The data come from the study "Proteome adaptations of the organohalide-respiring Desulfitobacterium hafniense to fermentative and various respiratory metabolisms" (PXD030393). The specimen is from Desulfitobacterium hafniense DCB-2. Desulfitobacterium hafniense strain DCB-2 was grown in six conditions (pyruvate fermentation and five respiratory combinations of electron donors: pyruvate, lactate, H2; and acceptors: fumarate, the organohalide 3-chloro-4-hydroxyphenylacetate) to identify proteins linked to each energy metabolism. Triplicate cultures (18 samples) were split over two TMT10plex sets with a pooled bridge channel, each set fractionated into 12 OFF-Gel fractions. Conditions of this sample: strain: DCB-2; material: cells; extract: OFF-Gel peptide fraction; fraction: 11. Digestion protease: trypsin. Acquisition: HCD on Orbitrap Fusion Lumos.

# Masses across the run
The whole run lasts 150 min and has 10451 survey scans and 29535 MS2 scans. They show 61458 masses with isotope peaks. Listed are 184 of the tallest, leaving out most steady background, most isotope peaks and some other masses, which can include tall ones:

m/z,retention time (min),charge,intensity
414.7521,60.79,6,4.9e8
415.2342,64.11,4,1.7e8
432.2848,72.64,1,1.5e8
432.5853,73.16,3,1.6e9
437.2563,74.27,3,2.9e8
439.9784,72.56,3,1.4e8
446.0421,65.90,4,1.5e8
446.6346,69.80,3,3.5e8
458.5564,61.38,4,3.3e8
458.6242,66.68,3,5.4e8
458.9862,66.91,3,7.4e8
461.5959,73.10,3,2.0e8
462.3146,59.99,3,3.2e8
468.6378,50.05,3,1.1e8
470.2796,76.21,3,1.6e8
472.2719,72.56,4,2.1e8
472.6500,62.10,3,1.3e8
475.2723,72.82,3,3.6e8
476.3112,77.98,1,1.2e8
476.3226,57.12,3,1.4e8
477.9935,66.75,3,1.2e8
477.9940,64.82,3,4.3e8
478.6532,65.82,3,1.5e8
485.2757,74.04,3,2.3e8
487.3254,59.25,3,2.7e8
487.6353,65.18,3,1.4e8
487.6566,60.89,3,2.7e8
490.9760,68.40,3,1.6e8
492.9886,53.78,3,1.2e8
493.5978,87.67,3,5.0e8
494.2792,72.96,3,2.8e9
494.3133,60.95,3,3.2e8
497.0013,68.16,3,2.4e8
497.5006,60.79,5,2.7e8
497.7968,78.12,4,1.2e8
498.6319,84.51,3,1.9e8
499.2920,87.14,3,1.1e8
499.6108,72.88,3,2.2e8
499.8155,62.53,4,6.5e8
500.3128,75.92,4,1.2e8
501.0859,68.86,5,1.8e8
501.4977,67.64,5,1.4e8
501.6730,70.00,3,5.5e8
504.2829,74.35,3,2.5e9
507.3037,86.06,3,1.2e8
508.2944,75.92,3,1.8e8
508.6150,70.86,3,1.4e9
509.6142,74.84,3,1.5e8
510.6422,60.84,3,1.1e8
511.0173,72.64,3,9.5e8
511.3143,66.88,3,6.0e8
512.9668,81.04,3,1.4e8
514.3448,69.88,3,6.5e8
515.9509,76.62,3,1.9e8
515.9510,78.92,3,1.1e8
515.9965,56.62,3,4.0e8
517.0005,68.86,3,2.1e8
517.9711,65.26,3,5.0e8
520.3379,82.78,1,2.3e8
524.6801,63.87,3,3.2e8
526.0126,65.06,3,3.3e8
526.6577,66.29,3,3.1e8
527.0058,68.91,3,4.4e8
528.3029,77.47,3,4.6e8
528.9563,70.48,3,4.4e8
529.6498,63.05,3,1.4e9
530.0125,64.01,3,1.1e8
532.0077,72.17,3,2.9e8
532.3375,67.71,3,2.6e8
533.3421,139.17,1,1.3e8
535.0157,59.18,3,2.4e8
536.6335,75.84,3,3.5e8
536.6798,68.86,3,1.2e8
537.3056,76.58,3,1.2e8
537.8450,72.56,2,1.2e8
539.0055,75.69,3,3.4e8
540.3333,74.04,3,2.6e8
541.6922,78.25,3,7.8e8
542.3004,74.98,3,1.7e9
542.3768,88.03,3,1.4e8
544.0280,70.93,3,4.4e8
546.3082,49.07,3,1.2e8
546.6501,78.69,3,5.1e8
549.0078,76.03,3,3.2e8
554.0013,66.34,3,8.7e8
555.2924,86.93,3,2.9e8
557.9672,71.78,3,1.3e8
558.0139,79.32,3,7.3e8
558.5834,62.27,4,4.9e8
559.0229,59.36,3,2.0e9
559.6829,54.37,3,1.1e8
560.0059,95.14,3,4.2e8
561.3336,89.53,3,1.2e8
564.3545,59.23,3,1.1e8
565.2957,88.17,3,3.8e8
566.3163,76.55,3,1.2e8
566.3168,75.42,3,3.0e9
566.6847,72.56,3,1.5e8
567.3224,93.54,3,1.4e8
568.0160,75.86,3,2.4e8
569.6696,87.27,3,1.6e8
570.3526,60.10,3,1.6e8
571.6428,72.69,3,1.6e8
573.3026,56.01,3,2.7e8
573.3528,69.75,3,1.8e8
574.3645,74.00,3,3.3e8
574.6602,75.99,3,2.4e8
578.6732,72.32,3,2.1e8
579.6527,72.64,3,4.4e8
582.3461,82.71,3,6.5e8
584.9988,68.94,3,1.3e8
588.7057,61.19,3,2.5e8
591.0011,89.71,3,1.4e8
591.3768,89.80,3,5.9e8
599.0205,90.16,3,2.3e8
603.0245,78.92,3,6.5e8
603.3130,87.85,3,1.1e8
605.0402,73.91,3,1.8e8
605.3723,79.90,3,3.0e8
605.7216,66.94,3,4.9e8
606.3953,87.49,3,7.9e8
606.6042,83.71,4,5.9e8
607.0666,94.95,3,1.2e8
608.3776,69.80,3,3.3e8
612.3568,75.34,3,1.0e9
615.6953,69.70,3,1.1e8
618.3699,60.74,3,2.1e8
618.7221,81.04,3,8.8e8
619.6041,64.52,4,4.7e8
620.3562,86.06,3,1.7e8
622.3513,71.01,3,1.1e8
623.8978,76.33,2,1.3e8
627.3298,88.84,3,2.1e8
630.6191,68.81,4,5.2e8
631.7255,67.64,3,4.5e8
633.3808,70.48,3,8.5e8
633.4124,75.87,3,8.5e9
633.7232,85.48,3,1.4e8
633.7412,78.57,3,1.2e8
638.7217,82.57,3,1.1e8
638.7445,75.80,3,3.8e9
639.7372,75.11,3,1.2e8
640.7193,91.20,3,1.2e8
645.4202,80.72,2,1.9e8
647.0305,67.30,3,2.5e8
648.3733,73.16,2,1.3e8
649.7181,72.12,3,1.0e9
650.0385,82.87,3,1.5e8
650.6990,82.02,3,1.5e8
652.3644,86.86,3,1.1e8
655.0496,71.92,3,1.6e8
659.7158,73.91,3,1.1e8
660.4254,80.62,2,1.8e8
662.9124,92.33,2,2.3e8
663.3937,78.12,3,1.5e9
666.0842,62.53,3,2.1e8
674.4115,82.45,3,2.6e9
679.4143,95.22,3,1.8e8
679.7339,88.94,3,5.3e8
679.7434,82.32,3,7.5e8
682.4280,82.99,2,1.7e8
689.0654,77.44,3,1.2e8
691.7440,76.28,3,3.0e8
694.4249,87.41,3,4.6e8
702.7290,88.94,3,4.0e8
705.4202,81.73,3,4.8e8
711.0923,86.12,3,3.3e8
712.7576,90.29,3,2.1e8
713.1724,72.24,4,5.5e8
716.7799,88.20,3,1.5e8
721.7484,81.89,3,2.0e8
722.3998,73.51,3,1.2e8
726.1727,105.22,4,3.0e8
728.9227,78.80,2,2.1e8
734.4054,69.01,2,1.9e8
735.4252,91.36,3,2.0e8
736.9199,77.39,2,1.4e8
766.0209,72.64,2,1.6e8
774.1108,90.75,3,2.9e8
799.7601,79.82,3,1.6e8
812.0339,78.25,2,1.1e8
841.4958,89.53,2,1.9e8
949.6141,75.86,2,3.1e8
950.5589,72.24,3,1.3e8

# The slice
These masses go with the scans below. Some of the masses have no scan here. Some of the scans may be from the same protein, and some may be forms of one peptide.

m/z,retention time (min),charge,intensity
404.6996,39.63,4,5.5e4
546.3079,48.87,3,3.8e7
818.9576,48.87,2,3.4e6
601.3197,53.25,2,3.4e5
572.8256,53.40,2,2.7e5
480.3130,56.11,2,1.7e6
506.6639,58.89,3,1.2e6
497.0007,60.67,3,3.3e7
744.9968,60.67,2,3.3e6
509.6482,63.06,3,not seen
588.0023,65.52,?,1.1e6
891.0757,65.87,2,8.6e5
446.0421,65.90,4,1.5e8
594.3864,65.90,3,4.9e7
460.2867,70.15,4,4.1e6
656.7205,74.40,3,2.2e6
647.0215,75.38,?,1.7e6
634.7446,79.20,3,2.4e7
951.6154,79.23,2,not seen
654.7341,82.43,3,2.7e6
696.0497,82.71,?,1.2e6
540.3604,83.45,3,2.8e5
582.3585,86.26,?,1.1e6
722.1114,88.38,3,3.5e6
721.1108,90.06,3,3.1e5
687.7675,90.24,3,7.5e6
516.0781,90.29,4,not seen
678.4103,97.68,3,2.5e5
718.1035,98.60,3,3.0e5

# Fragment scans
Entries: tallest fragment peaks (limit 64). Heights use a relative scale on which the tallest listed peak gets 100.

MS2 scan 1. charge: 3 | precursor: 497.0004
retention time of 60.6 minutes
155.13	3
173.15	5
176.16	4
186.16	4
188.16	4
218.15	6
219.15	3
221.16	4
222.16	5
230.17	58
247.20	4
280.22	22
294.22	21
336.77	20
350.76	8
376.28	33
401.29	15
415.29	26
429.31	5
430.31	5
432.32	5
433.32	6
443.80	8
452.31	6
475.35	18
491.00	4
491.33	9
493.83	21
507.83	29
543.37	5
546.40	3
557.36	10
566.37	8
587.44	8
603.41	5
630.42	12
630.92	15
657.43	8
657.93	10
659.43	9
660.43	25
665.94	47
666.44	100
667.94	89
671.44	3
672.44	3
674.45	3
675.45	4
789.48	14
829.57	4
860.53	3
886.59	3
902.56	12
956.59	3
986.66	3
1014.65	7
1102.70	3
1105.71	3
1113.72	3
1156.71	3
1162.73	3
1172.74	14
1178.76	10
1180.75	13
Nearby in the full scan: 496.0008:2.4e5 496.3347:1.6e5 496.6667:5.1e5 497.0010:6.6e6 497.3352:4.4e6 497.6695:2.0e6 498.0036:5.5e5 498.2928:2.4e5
Fragment matches:
376.28,y1
475.35,y2
603.41,y3
660.43,y4
789.48,y5
902.56,y6
587.44,b1
294.22,b1++
350.76,b2++
829.57,b3
415.29,b3++
886.59,b4
443.80,b4++
1014.65,b5
507.83,b5++
1113.72,b6
557.36,b6++
986.66,a5
491.00,parent-H2O+++
491.33,parent-NH3+++
230.17,whole tag
Best hit: [+229.1629]-K[+229.1629]IEGQVK[+229.1629]
Confidence in the match: almost certain, 99%
Protein: Transcriptional regulator (Dhaf_3585, B8FQR5)

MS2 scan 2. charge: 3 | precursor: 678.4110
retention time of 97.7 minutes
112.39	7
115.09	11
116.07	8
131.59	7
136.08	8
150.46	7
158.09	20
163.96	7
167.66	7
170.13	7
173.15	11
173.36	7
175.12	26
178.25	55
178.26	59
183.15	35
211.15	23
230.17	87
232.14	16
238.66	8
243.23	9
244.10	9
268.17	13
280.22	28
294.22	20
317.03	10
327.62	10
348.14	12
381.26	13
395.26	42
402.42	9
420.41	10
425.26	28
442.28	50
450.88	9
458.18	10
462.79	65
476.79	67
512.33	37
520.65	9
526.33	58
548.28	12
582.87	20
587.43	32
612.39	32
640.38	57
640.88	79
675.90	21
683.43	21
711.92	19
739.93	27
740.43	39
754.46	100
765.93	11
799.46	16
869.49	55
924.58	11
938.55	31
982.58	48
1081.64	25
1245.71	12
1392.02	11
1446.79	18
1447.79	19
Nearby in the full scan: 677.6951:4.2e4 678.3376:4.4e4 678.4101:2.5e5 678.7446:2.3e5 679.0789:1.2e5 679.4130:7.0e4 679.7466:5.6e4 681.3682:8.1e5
Fragment matches:
175.12,y1
232.14,y2
442.28,y4
612.39,y6
683.43,y7
754.46,y8
869.49,y9
982.58,y10
1081.64,y11
1446.79,y13
587.43,b1
294.22,b1++
395.26,b2++
476.79,b3++
526.33,b4++
582.87,b5++
640.38,b6++
675.90,b7++
739.93,b9++
158.09,y1-NH3
425.26,y4-NH3
924.58,a3
183.15,int(LP-CO)
211.15,int(LP)
268.17,int(GLP)
136.08,imm Y
230.17,whole tag
640.88,b6++ 13C
740.43,b9++ 13C
1447.79,y13 13C
Best hit: [+229.1629]-K[+229.1629]W[+15.9949]YVIDAAGLPLGR
Confidence in the match: highly likely, 90%
Protein: Large ribosomal subunit protein uL13 (rplM, B8FW04)

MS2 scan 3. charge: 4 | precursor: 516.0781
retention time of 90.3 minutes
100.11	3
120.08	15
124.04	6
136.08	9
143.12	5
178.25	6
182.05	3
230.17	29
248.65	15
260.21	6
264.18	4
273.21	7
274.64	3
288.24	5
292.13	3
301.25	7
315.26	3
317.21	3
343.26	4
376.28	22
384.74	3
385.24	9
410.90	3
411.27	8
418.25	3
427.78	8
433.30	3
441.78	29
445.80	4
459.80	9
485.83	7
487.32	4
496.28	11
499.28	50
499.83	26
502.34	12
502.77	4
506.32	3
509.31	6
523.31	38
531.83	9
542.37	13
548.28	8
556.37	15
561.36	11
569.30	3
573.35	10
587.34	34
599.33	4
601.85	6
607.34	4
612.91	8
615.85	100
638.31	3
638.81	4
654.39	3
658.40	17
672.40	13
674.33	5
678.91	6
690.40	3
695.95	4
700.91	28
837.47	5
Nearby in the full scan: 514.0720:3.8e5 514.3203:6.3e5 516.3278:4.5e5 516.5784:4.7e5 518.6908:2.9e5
Fragment matches:
376.28,y1
561.36,y3
690.40,y4
837.47,y5
343.26,b1
499.83,b5++
556.37,b6++
612.91,b7++
487.32,y2-NH3
672.40,y4-H2O
315.26,a1
120.08,imm F
230.17,whole tag
Best hit: [+229.1629]-LK[+229.1629]SPNLIFEGQK[+229.1629]
Confidence in the match: almost certain, 99%
Protein: Peptidoglycan-binding LysM (Dhaf_2273, B8FSU3)

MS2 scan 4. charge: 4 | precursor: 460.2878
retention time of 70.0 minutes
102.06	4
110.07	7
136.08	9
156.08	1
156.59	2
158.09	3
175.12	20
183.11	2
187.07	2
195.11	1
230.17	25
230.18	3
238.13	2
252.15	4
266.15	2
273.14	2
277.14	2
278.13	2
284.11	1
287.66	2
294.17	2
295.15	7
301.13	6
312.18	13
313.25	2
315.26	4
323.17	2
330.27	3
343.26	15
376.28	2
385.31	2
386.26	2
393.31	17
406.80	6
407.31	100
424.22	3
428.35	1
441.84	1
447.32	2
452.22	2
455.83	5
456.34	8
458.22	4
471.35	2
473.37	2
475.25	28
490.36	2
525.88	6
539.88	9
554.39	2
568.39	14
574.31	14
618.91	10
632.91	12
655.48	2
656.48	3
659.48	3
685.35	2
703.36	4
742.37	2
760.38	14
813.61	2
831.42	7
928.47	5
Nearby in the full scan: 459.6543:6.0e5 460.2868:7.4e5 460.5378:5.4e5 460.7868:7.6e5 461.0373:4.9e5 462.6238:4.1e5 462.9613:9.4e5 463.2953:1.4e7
Fragment matches:
175.12,y1
312.18,y2
156.59,y2++
475.25,y3
238.13,y3++
574.31,y4
287.66,y4++
703.36,y5
760.38,y6
831.42,y7
928.47,y8
343.26,b1
456.34,b2
813.61,b3
407.31,b3++
455.83,b4++
539.88,b6++
568.39,b7++
632.91,b8++
158.09,y1-NH3
294.17,y2-H2O
295.15,y2-NH3
458.22,y3-NH3
685.35,y5-H2O
742.37,y6-H2O
447.32,b4-NH3++
315.26,a1
428.35,a2
187.07,int(GE)
195.11,int(PP)
266.15,int(PPA)
273.14,int(YH-CO)
301.13,int(YH)
323.17,int(PPAG)
452.22,int(PPAGE)
471.35,int(IK[+229.1629])
102.06,imm E
110.07,imm H
136.08,imm Y
230.17,whole tag
Best hit: [+229.1629]-IIK[+229.1629]PPAGEVYHR
Confidence in the match: almost certain, 99%
Protein: NADH-quinone oxidoreductase subunit D (nuoD, Q24UB8)

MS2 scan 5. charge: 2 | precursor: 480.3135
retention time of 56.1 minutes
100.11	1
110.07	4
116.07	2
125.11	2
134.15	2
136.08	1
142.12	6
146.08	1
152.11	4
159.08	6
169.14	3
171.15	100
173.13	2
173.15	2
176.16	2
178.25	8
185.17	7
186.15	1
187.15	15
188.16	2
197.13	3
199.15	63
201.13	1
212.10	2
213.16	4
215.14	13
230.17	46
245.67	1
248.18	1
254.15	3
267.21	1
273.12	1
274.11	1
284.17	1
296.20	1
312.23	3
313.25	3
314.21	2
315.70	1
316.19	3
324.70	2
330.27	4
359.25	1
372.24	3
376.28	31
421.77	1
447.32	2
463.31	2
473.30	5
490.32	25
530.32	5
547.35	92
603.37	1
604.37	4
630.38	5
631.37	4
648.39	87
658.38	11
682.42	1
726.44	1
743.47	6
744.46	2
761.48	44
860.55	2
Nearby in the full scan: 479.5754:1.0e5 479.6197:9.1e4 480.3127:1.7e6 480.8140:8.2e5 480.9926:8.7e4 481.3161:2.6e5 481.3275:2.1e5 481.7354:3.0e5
Fragment matches:
376.28,y1
490.32,y2
547.35,y3
648.39,y4
324.70,y4++
761.48,y5
860.55,y6
199.15,b2
312.23,b3
359.25,y1-NH3
473.30,y2-NH3
530.32,y3-NH3
630.38,y4-H2O
631.37,y4-NH3
315.70,y4-H2O++
316.19,y4-NH3++
743.47,y5-H2O
744.46,y5-NH3
372.24,y5-H2O++
421.77,y6-H2O++
171.15,a2
159.08,int(TG)
185.17,int(VL-CO)
187.15,int(LT-CO)
197.13,int(LT-H2O)
213.16,int(VL)
215.14,int(LT)
273.12,int(TGN)
296.20,int(VLT-H2O)
314.21,int(VLT)
230.17,whole tag
Best hit: VVLTGNK[+229.1629]
Confidence in the match: almost certain, 99%
Protein: Large ribosomal subunit protein uL13 (rplM, B8FW04)

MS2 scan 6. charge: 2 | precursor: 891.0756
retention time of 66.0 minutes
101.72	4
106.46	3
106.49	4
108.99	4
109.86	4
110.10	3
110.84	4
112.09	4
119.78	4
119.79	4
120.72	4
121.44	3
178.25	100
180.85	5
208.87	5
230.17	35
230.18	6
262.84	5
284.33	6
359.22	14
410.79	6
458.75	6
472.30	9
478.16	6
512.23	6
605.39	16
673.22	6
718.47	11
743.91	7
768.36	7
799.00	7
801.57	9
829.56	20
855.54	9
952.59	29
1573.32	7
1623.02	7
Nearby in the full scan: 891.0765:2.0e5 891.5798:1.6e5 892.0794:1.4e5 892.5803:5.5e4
Fragment matches:
605.39,y4
718.47,y5
855.54,y6
952.59,y7
359.22,b1
472.30,b2
829.56,b3
801.57,a3
230.17,whole tag
Best hit: [+229.1629]-EIK[+229.1629]PHLTAGK[+229.1629]
Confidence in the match: almost certain, 99%
Protein: Ketol-acid reductoisomerase (NADP(+)) (ilvC, B8FU98)

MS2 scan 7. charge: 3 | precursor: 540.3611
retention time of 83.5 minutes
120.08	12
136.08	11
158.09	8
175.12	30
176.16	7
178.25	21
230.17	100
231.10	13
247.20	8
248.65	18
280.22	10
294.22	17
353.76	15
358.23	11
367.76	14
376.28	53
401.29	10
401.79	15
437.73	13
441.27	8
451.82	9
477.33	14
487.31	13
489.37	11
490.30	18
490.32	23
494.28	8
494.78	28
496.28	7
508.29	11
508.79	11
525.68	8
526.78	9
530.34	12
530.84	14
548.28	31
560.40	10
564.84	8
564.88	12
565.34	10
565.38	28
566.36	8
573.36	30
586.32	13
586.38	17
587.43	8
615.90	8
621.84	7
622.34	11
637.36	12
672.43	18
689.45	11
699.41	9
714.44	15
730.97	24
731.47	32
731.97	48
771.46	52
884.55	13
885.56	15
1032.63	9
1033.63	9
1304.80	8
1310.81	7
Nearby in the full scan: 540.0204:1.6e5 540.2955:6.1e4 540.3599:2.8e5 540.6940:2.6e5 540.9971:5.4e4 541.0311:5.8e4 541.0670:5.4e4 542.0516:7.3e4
Fragment matches:
376.28,y1
489.37,y2
560.40,y3
689.45,y4
885.56,y6
587.43,b1
294.22,b1++
367.76,b2++
530.34,b5++
120.08,imm F
230.17,whole tag
530.84,b5++ 13C
Best hit: [+229.1629]-K[+229.1629]FPVEAIK[+229.1629]
Confidence in the match: highly likely, 90%
Protein: Transposase, IS605 OrfB family (Dhaf_2012, B8FRD4)

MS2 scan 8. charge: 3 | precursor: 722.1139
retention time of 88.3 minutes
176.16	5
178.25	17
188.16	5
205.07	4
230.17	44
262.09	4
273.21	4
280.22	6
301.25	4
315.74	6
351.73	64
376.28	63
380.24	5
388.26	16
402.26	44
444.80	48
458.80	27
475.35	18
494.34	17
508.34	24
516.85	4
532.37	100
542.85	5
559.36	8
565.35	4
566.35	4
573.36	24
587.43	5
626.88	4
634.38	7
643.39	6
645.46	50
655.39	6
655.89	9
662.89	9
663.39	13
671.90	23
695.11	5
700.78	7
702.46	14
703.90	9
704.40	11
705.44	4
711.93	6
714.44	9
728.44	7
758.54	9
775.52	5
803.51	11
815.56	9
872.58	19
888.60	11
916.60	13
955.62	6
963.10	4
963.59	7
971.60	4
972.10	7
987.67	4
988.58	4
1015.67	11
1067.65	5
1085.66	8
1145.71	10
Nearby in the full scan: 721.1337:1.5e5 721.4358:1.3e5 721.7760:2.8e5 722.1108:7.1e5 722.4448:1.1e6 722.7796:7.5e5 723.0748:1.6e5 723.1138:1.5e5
Fragment matches:
376.28,y1
475.35,y2
702.46,y4
351.73,y4++
803.51,y5
402.26,y5++
916.60,y6
458.80,y6++
1145.71,y8
573.36,y8++
671.90,b8-NH3++
Best hit: [+229.1629]-EETK[+229.1629]AQTLTVQVK[+229.1629] picked at isotope +2
Confidence in the match: highly likely, 85%
Could also be: another sequence or form (less likely, 15%)
Protein: DNA polymerase IV (dinB, B8G1R4)

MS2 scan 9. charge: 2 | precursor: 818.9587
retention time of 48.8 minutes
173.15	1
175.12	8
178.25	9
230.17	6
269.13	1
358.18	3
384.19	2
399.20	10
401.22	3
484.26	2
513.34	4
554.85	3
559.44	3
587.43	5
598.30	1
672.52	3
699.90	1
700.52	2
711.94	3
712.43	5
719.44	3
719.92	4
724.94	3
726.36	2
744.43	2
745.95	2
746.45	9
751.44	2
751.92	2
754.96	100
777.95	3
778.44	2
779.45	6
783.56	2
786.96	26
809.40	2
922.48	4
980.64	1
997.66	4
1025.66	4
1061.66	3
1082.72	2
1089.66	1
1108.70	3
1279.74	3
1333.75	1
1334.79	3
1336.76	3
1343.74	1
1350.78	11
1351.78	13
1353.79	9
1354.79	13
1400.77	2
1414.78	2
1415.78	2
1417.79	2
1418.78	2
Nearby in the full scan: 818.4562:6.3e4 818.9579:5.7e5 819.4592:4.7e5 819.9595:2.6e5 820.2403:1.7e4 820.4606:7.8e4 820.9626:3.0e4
Fragment matches:
175.12,y1
401.22,y3
587.43,b1
700.52,b2
1089.66,b5
1333.75,b7
384.19,y3-NH3
484.26,y4-CH4SO
598.30,y5-CH4SO
726.36,y6-CH4SO
783.56,b3-CH4SO
1025.66,b5-CH4SO
559.44,a1
672.52,a2
1061.66,a5
786.96,parent-CH4SO++
230.17,whole tag
Best hit: [+229.1629]-K[+229.1629]LM[+15.9949]QNM[+15.9949]PER
Confidence in the match: highly likely, 90%
Protein: Large ribosomal subunit protein uL13 (rplM, B8FW04)

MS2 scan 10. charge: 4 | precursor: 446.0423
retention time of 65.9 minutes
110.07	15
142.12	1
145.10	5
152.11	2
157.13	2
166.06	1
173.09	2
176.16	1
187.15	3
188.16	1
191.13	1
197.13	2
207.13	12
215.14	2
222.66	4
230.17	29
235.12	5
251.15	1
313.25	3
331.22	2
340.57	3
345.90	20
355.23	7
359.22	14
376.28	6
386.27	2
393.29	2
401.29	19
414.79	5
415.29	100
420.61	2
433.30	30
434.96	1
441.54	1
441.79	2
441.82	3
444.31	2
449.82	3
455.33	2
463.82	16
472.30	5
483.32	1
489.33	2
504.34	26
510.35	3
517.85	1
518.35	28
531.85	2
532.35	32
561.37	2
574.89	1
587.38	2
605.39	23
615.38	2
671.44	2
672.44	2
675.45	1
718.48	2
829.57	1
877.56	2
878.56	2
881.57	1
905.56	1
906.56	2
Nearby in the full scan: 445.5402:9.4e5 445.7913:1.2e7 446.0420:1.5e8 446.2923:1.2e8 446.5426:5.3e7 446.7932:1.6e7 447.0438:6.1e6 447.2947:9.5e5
Same neutral mass as scan 6, in a different charge state and at about the same time. The peaks in common include that scan's b1, b2, b3, y4 and y5.
Fragment matches:
376.28,y1
433.30,y2
504.34,y3
605.39,y4
718.48,y5
359.22,b1
472.30,b2
829.57,b3
415.29,b3++
463.82,b4++
532.35,b5++
355.23,b5+++
587.38,y4-H2O
331.22,a1
444.31,a2
441.54,parent-H2O++++
441.79,parent-NH3++++
145.10,int(TA-CO)
173.09,int(TA)
187.15,int(LT-CO)
197.13,int(LT-H2O)
207.13,int(PH-CO)
215.14,int(LT)
235.12,int(PH)
251.15,int(HL)
455.33,int(K[+229.1629]P)
110.07,imm H
230.17,whole tag
Best hit: [+229.1629]-EIK[+229.1629]PHLTAGK[+229.1629]
Confidence in the match: almost certain, 99%
Protein: Ketol-acid reductoisomerase (NADP(+)) (ilvC, B8FU98)

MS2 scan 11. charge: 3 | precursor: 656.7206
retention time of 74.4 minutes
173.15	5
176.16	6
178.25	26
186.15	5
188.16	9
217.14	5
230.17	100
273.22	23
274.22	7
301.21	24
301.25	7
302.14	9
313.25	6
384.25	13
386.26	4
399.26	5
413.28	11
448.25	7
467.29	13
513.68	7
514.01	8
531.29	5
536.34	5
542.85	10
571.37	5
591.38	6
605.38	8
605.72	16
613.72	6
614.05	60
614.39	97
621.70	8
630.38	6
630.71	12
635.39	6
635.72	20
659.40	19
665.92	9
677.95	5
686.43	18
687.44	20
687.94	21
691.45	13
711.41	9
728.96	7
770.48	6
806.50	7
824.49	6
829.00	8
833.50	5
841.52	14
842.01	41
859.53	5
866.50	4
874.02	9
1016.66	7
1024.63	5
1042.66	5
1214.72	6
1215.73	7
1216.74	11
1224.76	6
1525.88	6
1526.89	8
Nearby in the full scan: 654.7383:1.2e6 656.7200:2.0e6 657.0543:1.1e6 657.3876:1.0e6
Fragment matches:
302.14,y3
659.40,y4
1016.66,y5
687.44,y8++
301.21,b1
448.25,b2
384.25,b2-CH4SO
531.29,b3-CH4SO
273.22,a1
635.39,parent-CH4SO+++
230.17,whole tag
687.94,y8++ 13C
Best hit: [+229.1629]-AM[+15.9949]M[+15.9949]PFIK[+229.1629]K[+229.1629]PGE
Confidence in the match: more likely than not, 75%
Could also be: another sequence or form (less likely, 25%)
Protein: Ketol-acid reductoisomerase (NADP(+)) (ilvC, B8FU98), if the peptide is right

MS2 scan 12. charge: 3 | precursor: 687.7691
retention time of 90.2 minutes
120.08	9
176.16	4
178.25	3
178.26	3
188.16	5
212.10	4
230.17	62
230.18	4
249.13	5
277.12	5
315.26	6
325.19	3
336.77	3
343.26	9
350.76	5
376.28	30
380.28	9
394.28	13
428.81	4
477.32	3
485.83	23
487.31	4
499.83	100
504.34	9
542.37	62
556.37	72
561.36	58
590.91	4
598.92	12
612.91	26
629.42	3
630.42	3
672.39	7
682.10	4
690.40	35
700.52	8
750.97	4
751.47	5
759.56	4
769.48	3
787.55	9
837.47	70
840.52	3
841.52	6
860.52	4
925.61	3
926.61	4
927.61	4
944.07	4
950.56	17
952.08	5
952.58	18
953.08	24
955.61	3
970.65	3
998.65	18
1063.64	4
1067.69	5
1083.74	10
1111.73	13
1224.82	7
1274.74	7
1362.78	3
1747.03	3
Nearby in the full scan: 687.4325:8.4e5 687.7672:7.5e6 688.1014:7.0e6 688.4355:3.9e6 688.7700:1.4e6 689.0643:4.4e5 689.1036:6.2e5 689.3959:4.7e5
Same neutral mass as scan 3, in a different charge state and at about the same time. Recurring here: that scan's b1, b5++, b6++, b7++, y1, y3, y4 and y5.
Fragment matches:
376.28,y1
504.34,y2
561.36,y3
690.40,y4
837.47,y5
950.56,y6
1063.64,y7
1274.74,y9
343.26,b1
700.52,b2
350.76,b2++
787.55,b3
394.28,b3++
998.65,b5
499.83,b5++
1111.73,b6
556.37,b6++
1224.82,b7
612.91,b7++
750.97,b9++
487.31,y2-NH3
672.39,y4-H2O
315.26,a1
759.56,a3
970.65,a5
1083.74,a6
682.10,parent-NH3+++
212.10,int(PN)
249.13,int(FE-CO)
277.12,int(FE)
325.19,int(PNL)
120.08,imm F
230.17,whole tag
751.47,b9++ 13C
Best hit: [+229.1629]-LK[+229.1629]SPNLIFEGQK[+229.1629]
Confidence in the match: almost certain, 99%
Protein: Peptidoglycan-binding LysM (Dhaf_2273, B8FSU3)

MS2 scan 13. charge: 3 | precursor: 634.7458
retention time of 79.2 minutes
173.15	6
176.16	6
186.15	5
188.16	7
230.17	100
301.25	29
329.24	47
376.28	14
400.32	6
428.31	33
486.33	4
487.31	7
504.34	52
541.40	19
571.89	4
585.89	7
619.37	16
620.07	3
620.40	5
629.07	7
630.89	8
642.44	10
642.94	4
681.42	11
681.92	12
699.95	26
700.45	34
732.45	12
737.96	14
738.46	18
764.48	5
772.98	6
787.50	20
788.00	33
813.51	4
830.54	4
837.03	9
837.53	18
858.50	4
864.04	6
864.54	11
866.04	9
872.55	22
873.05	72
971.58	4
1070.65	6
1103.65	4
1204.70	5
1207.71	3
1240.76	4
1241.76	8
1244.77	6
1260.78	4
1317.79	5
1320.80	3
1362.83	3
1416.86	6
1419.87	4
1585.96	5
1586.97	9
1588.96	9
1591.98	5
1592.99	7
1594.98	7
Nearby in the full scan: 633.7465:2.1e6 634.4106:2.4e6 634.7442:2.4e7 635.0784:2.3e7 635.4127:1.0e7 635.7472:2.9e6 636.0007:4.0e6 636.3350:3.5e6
Fragment matches:
376.28,y1
504.34,y2
619.37,y3
732.45,y4
1260.78,y7
630.89,y7++
681.42,y8++
737.96,y9++
787.50,y10++
329.24,b1
428.31,b2
541.40,b3
642.44,b4
813.51,b6
585.89,b7++
699.95,b9++
486.33,y2-H2O
487.31,y2-NH3
301.25,a1
400.32,a2
629.07,parent-NH3+++
230.17,whole tag
681.92,y8++ 13C
700.45,b9++ 13C
738.46,y9++ 13C
788.00,y10++ 13C
Best hit: [+229.1629]-VVLTGNK[+229.1629]LDQK[+229.1629]
Confidence in the match: almost certain, 99%
Protein: Large ribosomal subunit protein uL13 (rplM, B8FW04)

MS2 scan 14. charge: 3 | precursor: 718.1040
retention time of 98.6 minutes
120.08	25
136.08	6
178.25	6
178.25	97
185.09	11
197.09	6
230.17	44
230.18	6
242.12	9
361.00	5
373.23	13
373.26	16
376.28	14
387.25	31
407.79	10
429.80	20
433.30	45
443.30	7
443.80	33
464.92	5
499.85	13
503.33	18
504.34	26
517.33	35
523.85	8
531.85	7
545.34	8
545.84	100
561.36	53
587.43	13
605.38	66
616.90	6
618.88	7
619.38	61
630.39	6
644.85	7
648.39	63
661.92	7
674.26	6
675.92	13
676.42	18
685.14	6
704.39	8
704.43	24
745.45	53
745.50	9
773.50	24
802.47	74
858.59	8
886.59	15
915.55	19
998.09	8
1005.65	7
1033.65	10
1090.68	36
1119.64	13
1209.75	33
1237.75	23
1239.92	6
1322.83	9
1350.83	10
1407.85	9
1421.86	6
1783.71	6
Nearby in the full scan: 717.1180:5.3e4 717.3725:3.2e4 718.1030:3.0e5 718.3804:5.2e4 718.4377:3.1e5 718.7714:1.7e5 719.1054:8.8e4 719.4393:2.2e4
Fragment matches:
376.28,y1
433.30,y2
504.34,y3
561.36,y4
648.39,y5
745.45,y6
373.23,y6++
802.47,y7
915.55,y8
1119.64,y10
587.43,b1
773.50,b3
387.25,b3++
886.59,b4
443.80,b4++
1033.65,b5
517.33,b5++
1090.68,b6
545.84,b6++
1237.75,b7
619.38,b7++
1350.83,b8
675.92,b8++
1407.85,b9
704.43,b9++
630.39,y5-H2O
858.59,a4
1005.65,a5
1209.75,a7
1322.83,a8
185.09,int(PS)
242.12,int(GPS)
120.08,imm F
230.17,whole tag
676.42,b8++ 13C
Best hit: [+229.1629]-K[+229.1629]GEIFGFLGPSGAGK[+229.1629]
Confidence in the match: almost certain, 99%
Protein: ABC transporter related (Dhaf_2001, B8FRC3)

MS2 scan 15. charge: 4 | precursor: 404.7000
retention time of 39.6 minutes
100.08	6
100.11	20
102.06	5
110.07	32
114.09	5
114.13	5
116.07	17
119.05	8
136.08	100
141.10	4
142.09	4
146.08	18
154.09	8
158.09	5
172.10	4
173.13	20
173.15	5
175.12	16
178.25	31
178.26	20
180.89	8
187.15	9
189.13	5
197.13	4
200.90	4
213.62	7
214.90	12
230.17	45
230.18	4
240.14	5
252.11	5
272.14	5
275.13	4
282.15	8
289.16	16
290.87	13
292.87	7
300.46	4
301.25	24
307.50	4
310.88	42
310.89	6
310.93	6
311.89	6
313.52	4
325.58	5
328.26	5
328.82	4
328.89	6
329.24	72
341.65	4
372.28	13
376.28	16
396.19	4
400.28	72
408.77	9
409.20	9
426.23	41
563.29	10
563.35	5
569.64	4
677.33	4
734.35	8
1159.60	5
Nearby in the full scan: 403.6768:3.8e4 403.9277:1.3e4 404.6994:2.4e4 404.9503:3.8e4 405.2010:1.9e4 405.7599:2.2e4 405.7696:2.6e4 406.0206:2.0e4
Fragment matches:
175.12,y1
289.16,y2
426.23,y3
213.62,y3++
563.29,y4
282.15,y4++
677.33,y5
734.35,y6
329.24,b1
400.28,b2
563.35,b3
158.09,y1-NH3
272.14,y2-NH3
409.20,y3-NH3
301.25,a1
372.28,a2
252.11,int(NH)
275.13,int(HH)
110.07,imm H
136.08,imm Y
230.17,whole tag
Best hit: [+229.1629]-VAYGDM[+15.9949]GNHHNR
Confidence in the match: almost certain, 99%
Protein: Carbon monoxide dehydrogenase (Dhaf_0882, B8FX59)

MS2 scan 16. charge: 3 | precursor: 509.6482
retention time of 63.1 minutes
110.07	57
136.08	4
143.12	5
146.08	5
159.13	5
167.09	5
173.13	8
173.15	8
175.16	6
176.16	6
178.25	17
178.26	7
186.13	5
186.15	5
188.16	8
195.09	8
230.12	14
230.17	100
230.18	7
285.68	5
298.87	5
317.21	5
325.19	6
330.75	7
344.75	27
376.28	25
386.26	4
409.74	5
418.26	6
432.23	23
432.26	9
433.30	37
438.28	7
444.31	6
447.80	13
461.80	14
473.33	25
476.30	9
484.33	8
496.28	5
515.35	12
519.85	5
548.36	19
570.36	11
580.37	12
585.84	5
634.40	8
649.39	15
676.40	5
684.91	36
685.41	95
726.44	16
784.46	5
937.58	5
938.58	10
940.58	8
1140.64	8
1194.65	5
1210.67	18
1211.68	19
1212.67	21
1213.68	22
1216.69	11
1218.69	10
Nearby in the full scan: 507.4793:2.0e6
Fragment matches:
376.28,y1
433.30,y2
580.37,y3
519.85,y5++
548.36,y6++
317.21,b1
432.23,b2
230.17,whole tag
Best hit: [+229.1629]-SDGTK[+229.1629]FGK[+229.1629]
Confidence in the match: highly likely, 90%
Protein: Tyrosine--tRNA ligase (tyrS, B8G0N6)

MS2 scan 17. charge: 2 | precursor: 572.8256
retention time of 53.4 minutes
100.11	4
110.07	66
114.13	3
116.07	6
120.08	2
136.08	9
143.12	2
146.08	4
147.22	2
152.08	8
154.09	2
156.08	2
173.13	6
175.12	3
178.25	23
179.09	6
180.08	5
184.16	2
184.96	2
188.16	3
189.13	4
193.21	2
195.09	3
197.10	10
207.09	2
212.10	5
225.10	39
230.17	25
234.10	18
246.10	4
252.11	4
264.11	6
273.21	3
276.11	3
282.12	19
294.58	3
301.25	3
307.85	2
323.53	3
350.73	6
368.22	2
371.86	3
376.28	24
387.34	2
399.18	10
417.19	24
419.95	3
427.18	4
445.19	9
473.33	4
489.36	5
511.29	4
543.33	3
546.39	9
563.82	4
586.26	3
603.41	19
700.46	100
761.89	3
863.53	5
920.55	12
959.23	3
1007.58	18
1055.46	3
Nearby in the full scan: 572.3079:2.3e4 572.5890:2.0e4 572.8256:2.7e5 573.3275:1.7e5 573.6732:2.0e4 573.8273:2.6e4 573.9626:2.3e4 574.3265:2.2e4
Fragment matches:
376.28,y1
489.36,y2
546.39,y3
603.41,y4
700.46,y5
350.73,y5++
863.53,y6
920.55,y7
1007.58,y8
225.10,b2
282.12,b3
445.19,b4
207.09,b2-H2O
264.11,b3-H2O
427.18,b4-H2O
197.10,a2
417.19,a4
563.82,parent-H2O++
212.10,int(PGG)
110.07,imm H
136.08,imm Y
230.17,whole tag
Best hit: HSGYPGGLK[+229.1629]
Confidence in the match: almost certain, 99%
Protein: Large ribosomal subunit protein uL13 (rplM, B8FW04)

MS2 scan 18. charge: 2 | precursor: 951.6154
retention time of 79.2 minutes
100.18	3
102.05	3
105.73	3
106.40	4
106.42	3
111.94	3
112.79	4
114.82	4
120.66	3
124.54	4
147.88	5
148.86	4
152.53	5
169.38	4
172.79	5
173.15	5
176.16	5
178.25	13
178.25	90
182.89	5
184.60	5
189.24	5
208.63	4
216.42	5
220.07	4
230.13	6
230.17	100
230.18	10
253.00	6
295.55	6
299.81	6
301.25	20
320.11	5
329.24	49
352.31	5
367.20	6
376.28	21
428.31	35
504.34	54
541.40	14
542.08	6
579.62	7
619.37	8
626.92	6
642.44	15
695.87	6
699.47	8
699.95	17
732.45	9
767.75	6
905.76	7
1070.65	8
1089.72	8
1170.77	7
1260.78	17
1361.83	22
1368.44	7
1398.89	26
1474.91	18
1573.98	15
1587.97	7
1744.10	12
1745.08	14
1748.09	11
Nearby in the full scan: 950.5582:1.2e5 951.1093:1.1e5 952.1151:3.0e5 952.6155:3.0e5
The same neutral mass as scan 13, at another charge and at about the same time. Recurring here: that scan's b3, b4, b9++, y1, y2, y3, y4 and y7.
Fragment matches:
376.28,y1
504.34,y2
619.37,y3
732.45,y4
1089.72,y5
1260.78,y7
1361.83,y8
1474.91,y9
1573.98,y10
329.24,b1
428.31,b2
541.40,b3
642.44,b4
699.47,b5
1170.77,b7
1398.89,b9
699.95,b9++
301.25,a1
230.17,whole tag
Best hit: [+229.1629]-VVLTGNK[+229.1629]LDQK[+229.1629]
Confidence in the match: almost certain, 99%
Protein: Large ribosomal subunit protein uL13 (rplM, B8FW04)

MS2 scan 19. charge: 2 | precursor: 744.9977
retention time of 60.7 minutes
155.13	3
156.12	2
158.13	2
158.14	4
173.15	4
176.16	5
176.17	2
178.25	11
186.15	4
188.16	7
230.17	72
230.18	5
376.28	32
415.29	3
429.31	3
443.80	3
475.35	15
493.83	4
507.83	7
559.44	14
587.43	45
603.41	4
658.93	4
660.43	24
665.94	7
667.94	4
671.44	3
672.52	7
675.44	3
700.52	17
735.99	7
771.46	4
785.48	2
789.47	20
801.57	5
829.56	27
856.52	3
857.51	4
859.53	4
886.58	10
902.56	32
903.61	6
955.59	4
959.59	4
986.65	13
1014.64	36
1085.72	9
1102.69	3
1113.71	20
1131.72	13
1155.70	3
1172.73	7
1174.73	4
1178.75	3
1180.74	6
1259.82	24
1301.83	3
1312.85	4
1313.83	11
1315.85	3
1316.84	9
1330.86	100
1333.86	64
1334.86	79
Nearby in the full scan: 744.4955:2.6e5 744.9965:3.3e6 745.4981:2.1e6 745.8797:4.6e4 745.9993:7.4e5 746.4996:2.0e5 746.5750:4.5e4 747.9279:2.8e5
Same neutral mass as scan 1, at another charge and at about the same time. The peaks in common include scan 1's b5++, b6, y1, y2, y3, y4, y5 and y6.
Fragment matches:
376.28,y1
475.35,y2
603.41,y3
660.43,y4
789.47,y5
902.56,y6
587.43,b1
700.52,b2
829.56,b3
886.58,b4
443.80,b4++
1014.64,b5
507.83,b5++
1113.71,b6
771.46,y5-H2O
559.44,a1
672.52,a2
801.57,a3
986.65,a5
1085.72,a6
735.99,parent-H2O++
230.17,whole tag
Best hit: [+229.1629]-K[+229.1629]IEGQVK[+229.1629]
Confidence in the match: almost certain, 99%
Protein: Transcriptional regulator (Dhaf_3585, B8FQR5)

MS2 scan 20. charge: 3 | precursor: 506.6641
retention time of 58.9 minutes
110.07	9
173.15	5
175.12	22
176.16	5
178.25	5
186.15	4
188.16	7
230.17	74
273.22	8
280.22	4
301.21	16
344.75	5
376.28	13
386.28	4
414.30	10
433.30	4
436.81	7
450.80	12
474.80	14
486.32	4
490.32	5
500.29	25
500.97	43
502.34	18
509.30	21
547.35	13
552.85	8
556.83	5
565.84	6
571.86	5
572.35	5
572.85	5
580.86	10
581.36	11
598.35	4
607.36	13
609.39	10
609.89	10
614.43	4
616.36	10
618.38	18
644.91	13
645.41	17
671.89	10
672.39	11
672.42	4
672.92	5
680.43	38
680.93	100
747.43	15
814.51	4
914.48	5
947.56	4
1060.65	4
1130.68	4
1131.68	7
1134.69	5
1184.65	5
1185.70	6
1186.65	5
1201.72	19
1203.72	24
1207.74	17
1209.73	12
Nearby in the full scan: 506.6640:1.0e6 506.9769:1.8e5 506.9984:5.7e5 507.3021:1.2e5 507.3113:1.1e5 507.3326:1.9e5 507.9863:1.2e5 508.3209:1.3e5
Fragment matches:
376.28,y1
490.32,y2
547.35,y3
618.38,y4
747.43,y5
552.85,y6++
609.39,y7++
301.21,b1
414.30,b2
386.28,b3++
450.80,b4++
486.32,b5++
571.86,b7++
273.22,a1
230.17,whole tag
572.35,b7++ 13C
609.89,y7++ 13C
Best hit: [+229.1629]-ALK[+229.1629]EAGNK[+229.1629]
Confidence in the match: almost certain, 98%
Protein: Oxidoreductase FAD/NAD(P)-binding domain protein (Dhaf_3502, B8FQ59)

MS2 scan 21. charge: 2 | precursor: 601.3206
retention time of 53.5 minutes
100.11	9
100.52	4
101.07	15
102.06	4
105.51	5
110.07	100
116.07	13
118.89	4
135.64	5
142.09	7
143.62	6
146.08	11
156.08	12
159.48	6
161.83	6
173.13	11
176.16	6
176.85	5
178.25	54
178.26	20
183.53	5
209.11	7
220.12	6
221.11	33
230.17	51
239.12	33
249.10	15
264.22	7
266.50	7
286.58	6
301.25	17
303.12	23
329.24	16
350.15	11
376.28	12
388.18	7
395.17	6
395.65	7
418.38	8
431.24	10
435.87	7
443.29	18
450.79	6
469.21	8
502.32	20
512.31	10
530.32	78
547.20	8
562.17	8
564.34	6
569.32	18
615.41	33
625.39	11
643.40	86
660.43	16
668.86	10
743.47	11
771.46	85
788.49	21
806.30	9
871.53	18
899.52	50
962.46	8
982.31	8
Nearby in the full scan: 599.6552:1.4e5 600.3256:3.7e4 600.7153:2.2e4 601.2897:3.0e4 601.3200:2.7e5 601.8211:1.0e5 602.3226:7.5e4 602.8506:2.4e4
Fragment matches:
303.12,y2
329.24,b1
443.29,b2
530.32,b3
643.40,b4
771.46,b5
899.52,b6
512.31,b3-H2O
625.39,b4-H2O
301.25,a1
502.32,a3
615.41,a4
743.47,a5
871.53,a6
101.07,imm Q
110.07,imm H
230.17,whole tag
Best hit: [+229.1629]-VNSIQQH[+15.9949]M
Confidence in the match: more likely than not, 80%
Could also be: [+229.1629]-VNSIQQHM[+15.9949] (less likely, 20%)
Protein: Peptidoglycan-binding LysM (Dhaf_2273, B8FSU3)

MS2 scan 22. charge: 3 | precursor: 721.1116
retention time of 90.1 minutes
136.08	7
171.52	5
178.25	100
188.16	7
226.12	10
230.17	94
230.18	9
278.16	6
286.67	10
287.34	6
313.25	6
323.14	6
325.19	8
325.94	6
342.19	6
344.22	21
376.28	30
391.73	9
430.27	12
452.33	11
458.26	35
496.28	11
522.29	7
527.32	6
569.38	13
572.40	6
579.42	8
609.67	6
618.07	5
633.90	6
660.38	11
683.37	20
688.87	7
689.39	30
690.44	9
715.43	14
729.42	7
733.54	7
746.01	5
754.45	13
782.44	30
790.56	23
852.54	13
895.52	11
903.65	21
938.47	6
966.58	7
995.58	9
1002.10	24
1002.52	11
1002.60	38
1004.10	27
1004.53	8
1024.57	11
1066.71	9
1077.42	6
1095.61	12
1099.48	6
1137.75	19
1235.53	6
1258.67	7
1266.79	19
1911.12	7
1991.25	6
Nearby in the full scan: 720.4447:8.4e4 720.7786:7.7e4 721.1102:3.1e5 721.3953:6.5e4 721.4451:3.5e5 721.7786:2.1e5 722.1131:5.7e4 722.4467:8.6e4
Fragment matches:
376.28,y1
733.54,y2
790.56,y3
903.65,y4
452.33,y4++
1066.71,y5
1137.75,y6
569.38,y6++
1266.79,y7
633.90,y7++
690.44,y8++
852.54,y11++
344.22,b1
458.26,b2
683.37,b4
782.44,b5
895.52,b6
1024.57,b7
1095.61,b8
1258.67,b9
430.27,a2
527.32,a3
754.45,a5
715.43,parent-NH3+++
325.19,int(PQV)
136.08,imm Y
230.17,whole tag
Best hit: [+229.1629]-NNPQVIEAYLGK[+229.1629]K[+229.1629]
Confidence in the match: almost certain, 99%
Protein: ABC transporter related (Dhaf_4923, B8G0I1)

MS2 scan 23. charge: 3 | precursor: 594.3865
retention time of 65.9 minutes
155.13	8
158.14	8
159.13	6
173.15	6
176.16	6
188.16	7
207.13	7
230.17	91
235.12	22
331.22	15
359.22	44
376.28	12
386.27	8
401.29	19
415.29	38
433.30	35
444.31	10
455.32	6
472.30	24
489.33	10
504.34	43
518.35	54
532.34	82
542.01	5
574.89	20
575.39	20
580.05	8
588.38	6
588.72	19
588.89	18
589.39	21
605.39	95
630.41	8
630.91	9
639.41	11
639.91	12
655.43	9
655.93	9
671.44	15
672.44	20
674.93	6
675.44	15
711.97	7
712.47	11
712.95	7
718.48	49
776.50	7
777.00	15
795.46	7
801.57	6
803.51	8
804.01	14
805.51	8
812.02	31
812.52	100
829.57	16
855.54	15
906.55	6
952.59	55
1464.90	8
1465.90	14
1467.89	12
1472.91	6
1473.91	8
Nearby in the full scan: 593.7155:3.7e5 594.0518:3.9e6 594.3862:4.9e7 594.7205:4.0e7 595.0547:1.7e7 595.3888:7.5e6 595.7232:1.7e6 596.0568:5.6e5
The same neutral mass as scan 6, at another charge and at about the same time. The peaks in common include that scan's b1, b2, b3, y4, y5, y6 and y7.
Fragment matches:
376.28,y1
433.30,y2
504.34,y3
605.39,y4
718.48,y5
855.54,y6
952.59,y7
655.43,y8++
711.97,y9++
359.22,b1
472.30,b2
829.57,b3
415.29,b3++
532.34,b5++
588.89,b6++
639.41,b7++
674.93,b8++
630.41,b7-H2O++
331.22,a1
444.31,a2
801.57,a3
588.38,parent-H2O+++
207.13,int(PH-CO)
235.12,int(PH)
455.32,int(K[+229.1629]P)
230.17,whole tag
589.39,b6++ 13C
630.91,b7-H2O++ 13C
639.91,b7++ 13C
655.93,y8++ 13C
712.47,y9++ 13C
Best hit: [+229.1629]-EIK[+229.1629]PHLTAGK[+229.1629]
Confidence in the match: almost certain, 99%
Protein: Ketol-acid reductoisomerase (NADP(+)) (ilvC, B8FU98)

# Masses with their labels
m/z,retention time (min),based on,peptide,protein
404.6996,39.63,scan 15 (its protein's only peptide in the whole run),[+229.1629]-VAYGDM[+15.9949]GNHHNR,Carbon monoxide dehydrogenase (B8FX59) (rests on one peptide)
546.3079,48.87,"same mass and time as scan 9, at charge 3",[+229.1629]-K[+229.1629]LM[+15.9949]QNM[+15.9949]PER,rplM
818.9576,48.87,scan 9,[+229.1629]-K[+229.1629]LM[+15.9949]QNM[+15.9949]PER,rplM
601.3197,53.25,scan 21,[+229.1629]-VNSIQQH[+15.9949]M (site uncertain),Peptidoglycan-binding LysM (B8FSU3)
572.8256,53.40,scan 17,HSGYPGGLK[+229.1629],rplM
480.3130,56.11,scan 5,VVLTGNK[+229.1629],rplM
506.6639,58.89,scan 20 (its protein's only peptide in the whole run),[+229.1629]-ALK[+229.1629]EAGNK[+229.1629],Oxidoreductase FAD/NAD(P)-binding domain protein (B8FQ59) (rests on one peptide)
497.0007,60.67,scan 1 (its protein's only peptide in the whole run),[+229.1629]-K[+229.1629]IEGQVK[+229.1629],Transcriptional regulator (B8FQR5) (rests on one peptide)
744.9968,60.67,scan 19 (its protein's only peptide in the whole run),[+229.1629]-K[+229.1629]IEGQVK[+229.1629],Transcriptional regulator (B8FQR5) (rests on one peptide)
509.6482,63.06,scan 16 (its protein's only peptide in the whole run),[+229.1629]-SDGTK[+229.1629]FGK[+229.1629],tyrS (rests on one peptide)
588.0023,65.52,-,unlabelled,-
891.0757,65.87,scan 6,[+229.1629]-EIK[+229.1629]PHLTAGK[+229.1629],ilvC
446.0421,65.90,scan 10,[+229.1629]-EIK[+229.1629]PHLTAGK[+229.1629],ilvC
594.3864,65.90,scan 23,[+229.1629]-EIK[+229.1629]PHLTAGK[+229.1629],ilvC
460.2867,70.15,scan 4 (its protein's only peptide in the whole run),[+229.1629]-IIK[+229.1629]PPAGEVYHR,nuoD (rests on one peptide)
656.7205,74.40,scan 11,[+229.1629]-AM[+15.9949]M[+15.9949]PFIK[+229.1629]K[+229.1629]PGE (uncertain),"ilvC, if the peptide is right"
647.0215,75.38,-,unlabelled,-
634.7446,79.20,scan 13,[+229.1629]-VVLTGNK[+229.1629]LDQK[+229.1629],rplM
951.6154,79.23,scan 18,[+229.1629]-VVLTGNK[+229.1629]LDQK[+229.1629],rplM
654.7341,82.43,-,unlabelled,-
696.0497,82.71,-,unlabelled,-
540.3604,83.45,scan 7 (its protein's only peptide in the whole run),[+229.1629]-K[+229.1629]FPVEAIK[+229.1629],"Transposase, IS605 OrfB family (B8FRD4) (rests on one peptide)"
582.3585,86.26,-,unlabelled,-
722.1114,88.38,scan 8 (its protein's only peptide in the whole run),[+229.1629]-EETK[+229.1629]AQTLTVQVK[+229.1629] picked at isotope +2,dinB (rests on one peptide)
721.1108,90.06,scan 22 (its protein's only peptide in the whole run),[+229.1629]-NNPQVIEAYLGK[+229.1629]K[+229.1629],ABC transporter related (B8G0I1) (rests on one peptide)
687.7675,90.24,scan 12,[+229.1629]-LK[+229.1629]SPNLIFEGQK[+229.1629],Peptidoglycan-binding LysM (B8FSU3)
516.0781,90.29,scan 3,[+229.1629]-LK[+229.1629]SPNLIFEGQK[+229.1629],Peptidoglycan-binding LysM (B8FSU3)
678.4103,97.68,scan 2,[+229.1629]-K[+229.1629]W[+15.9949]YVIDAAGLPLGR,rplM
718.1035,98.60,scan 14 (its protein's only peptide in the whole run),[+229.1629]-K[+229.1629]GEIFGFLGPSGAGK[+229.1629],ABC transporter related (B8FRC3) (rests on one peptide)

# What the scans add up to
- Scans 2, 5, 9, 13, 17 and 18: 5 peptides of Large ribosomal subunit protein uL13 (rplM, B8FW04). These scans cover residues 14-27, 62-72, 77-85 and 91-99 of its 143 residues.
- Scans 3, 12 and 21: 2 peptides of Peptidoglycan-binding LysM (Dhaf_2273, B8FSU3). These scans cover residues 40-47 and 530-541 of its 546 residues.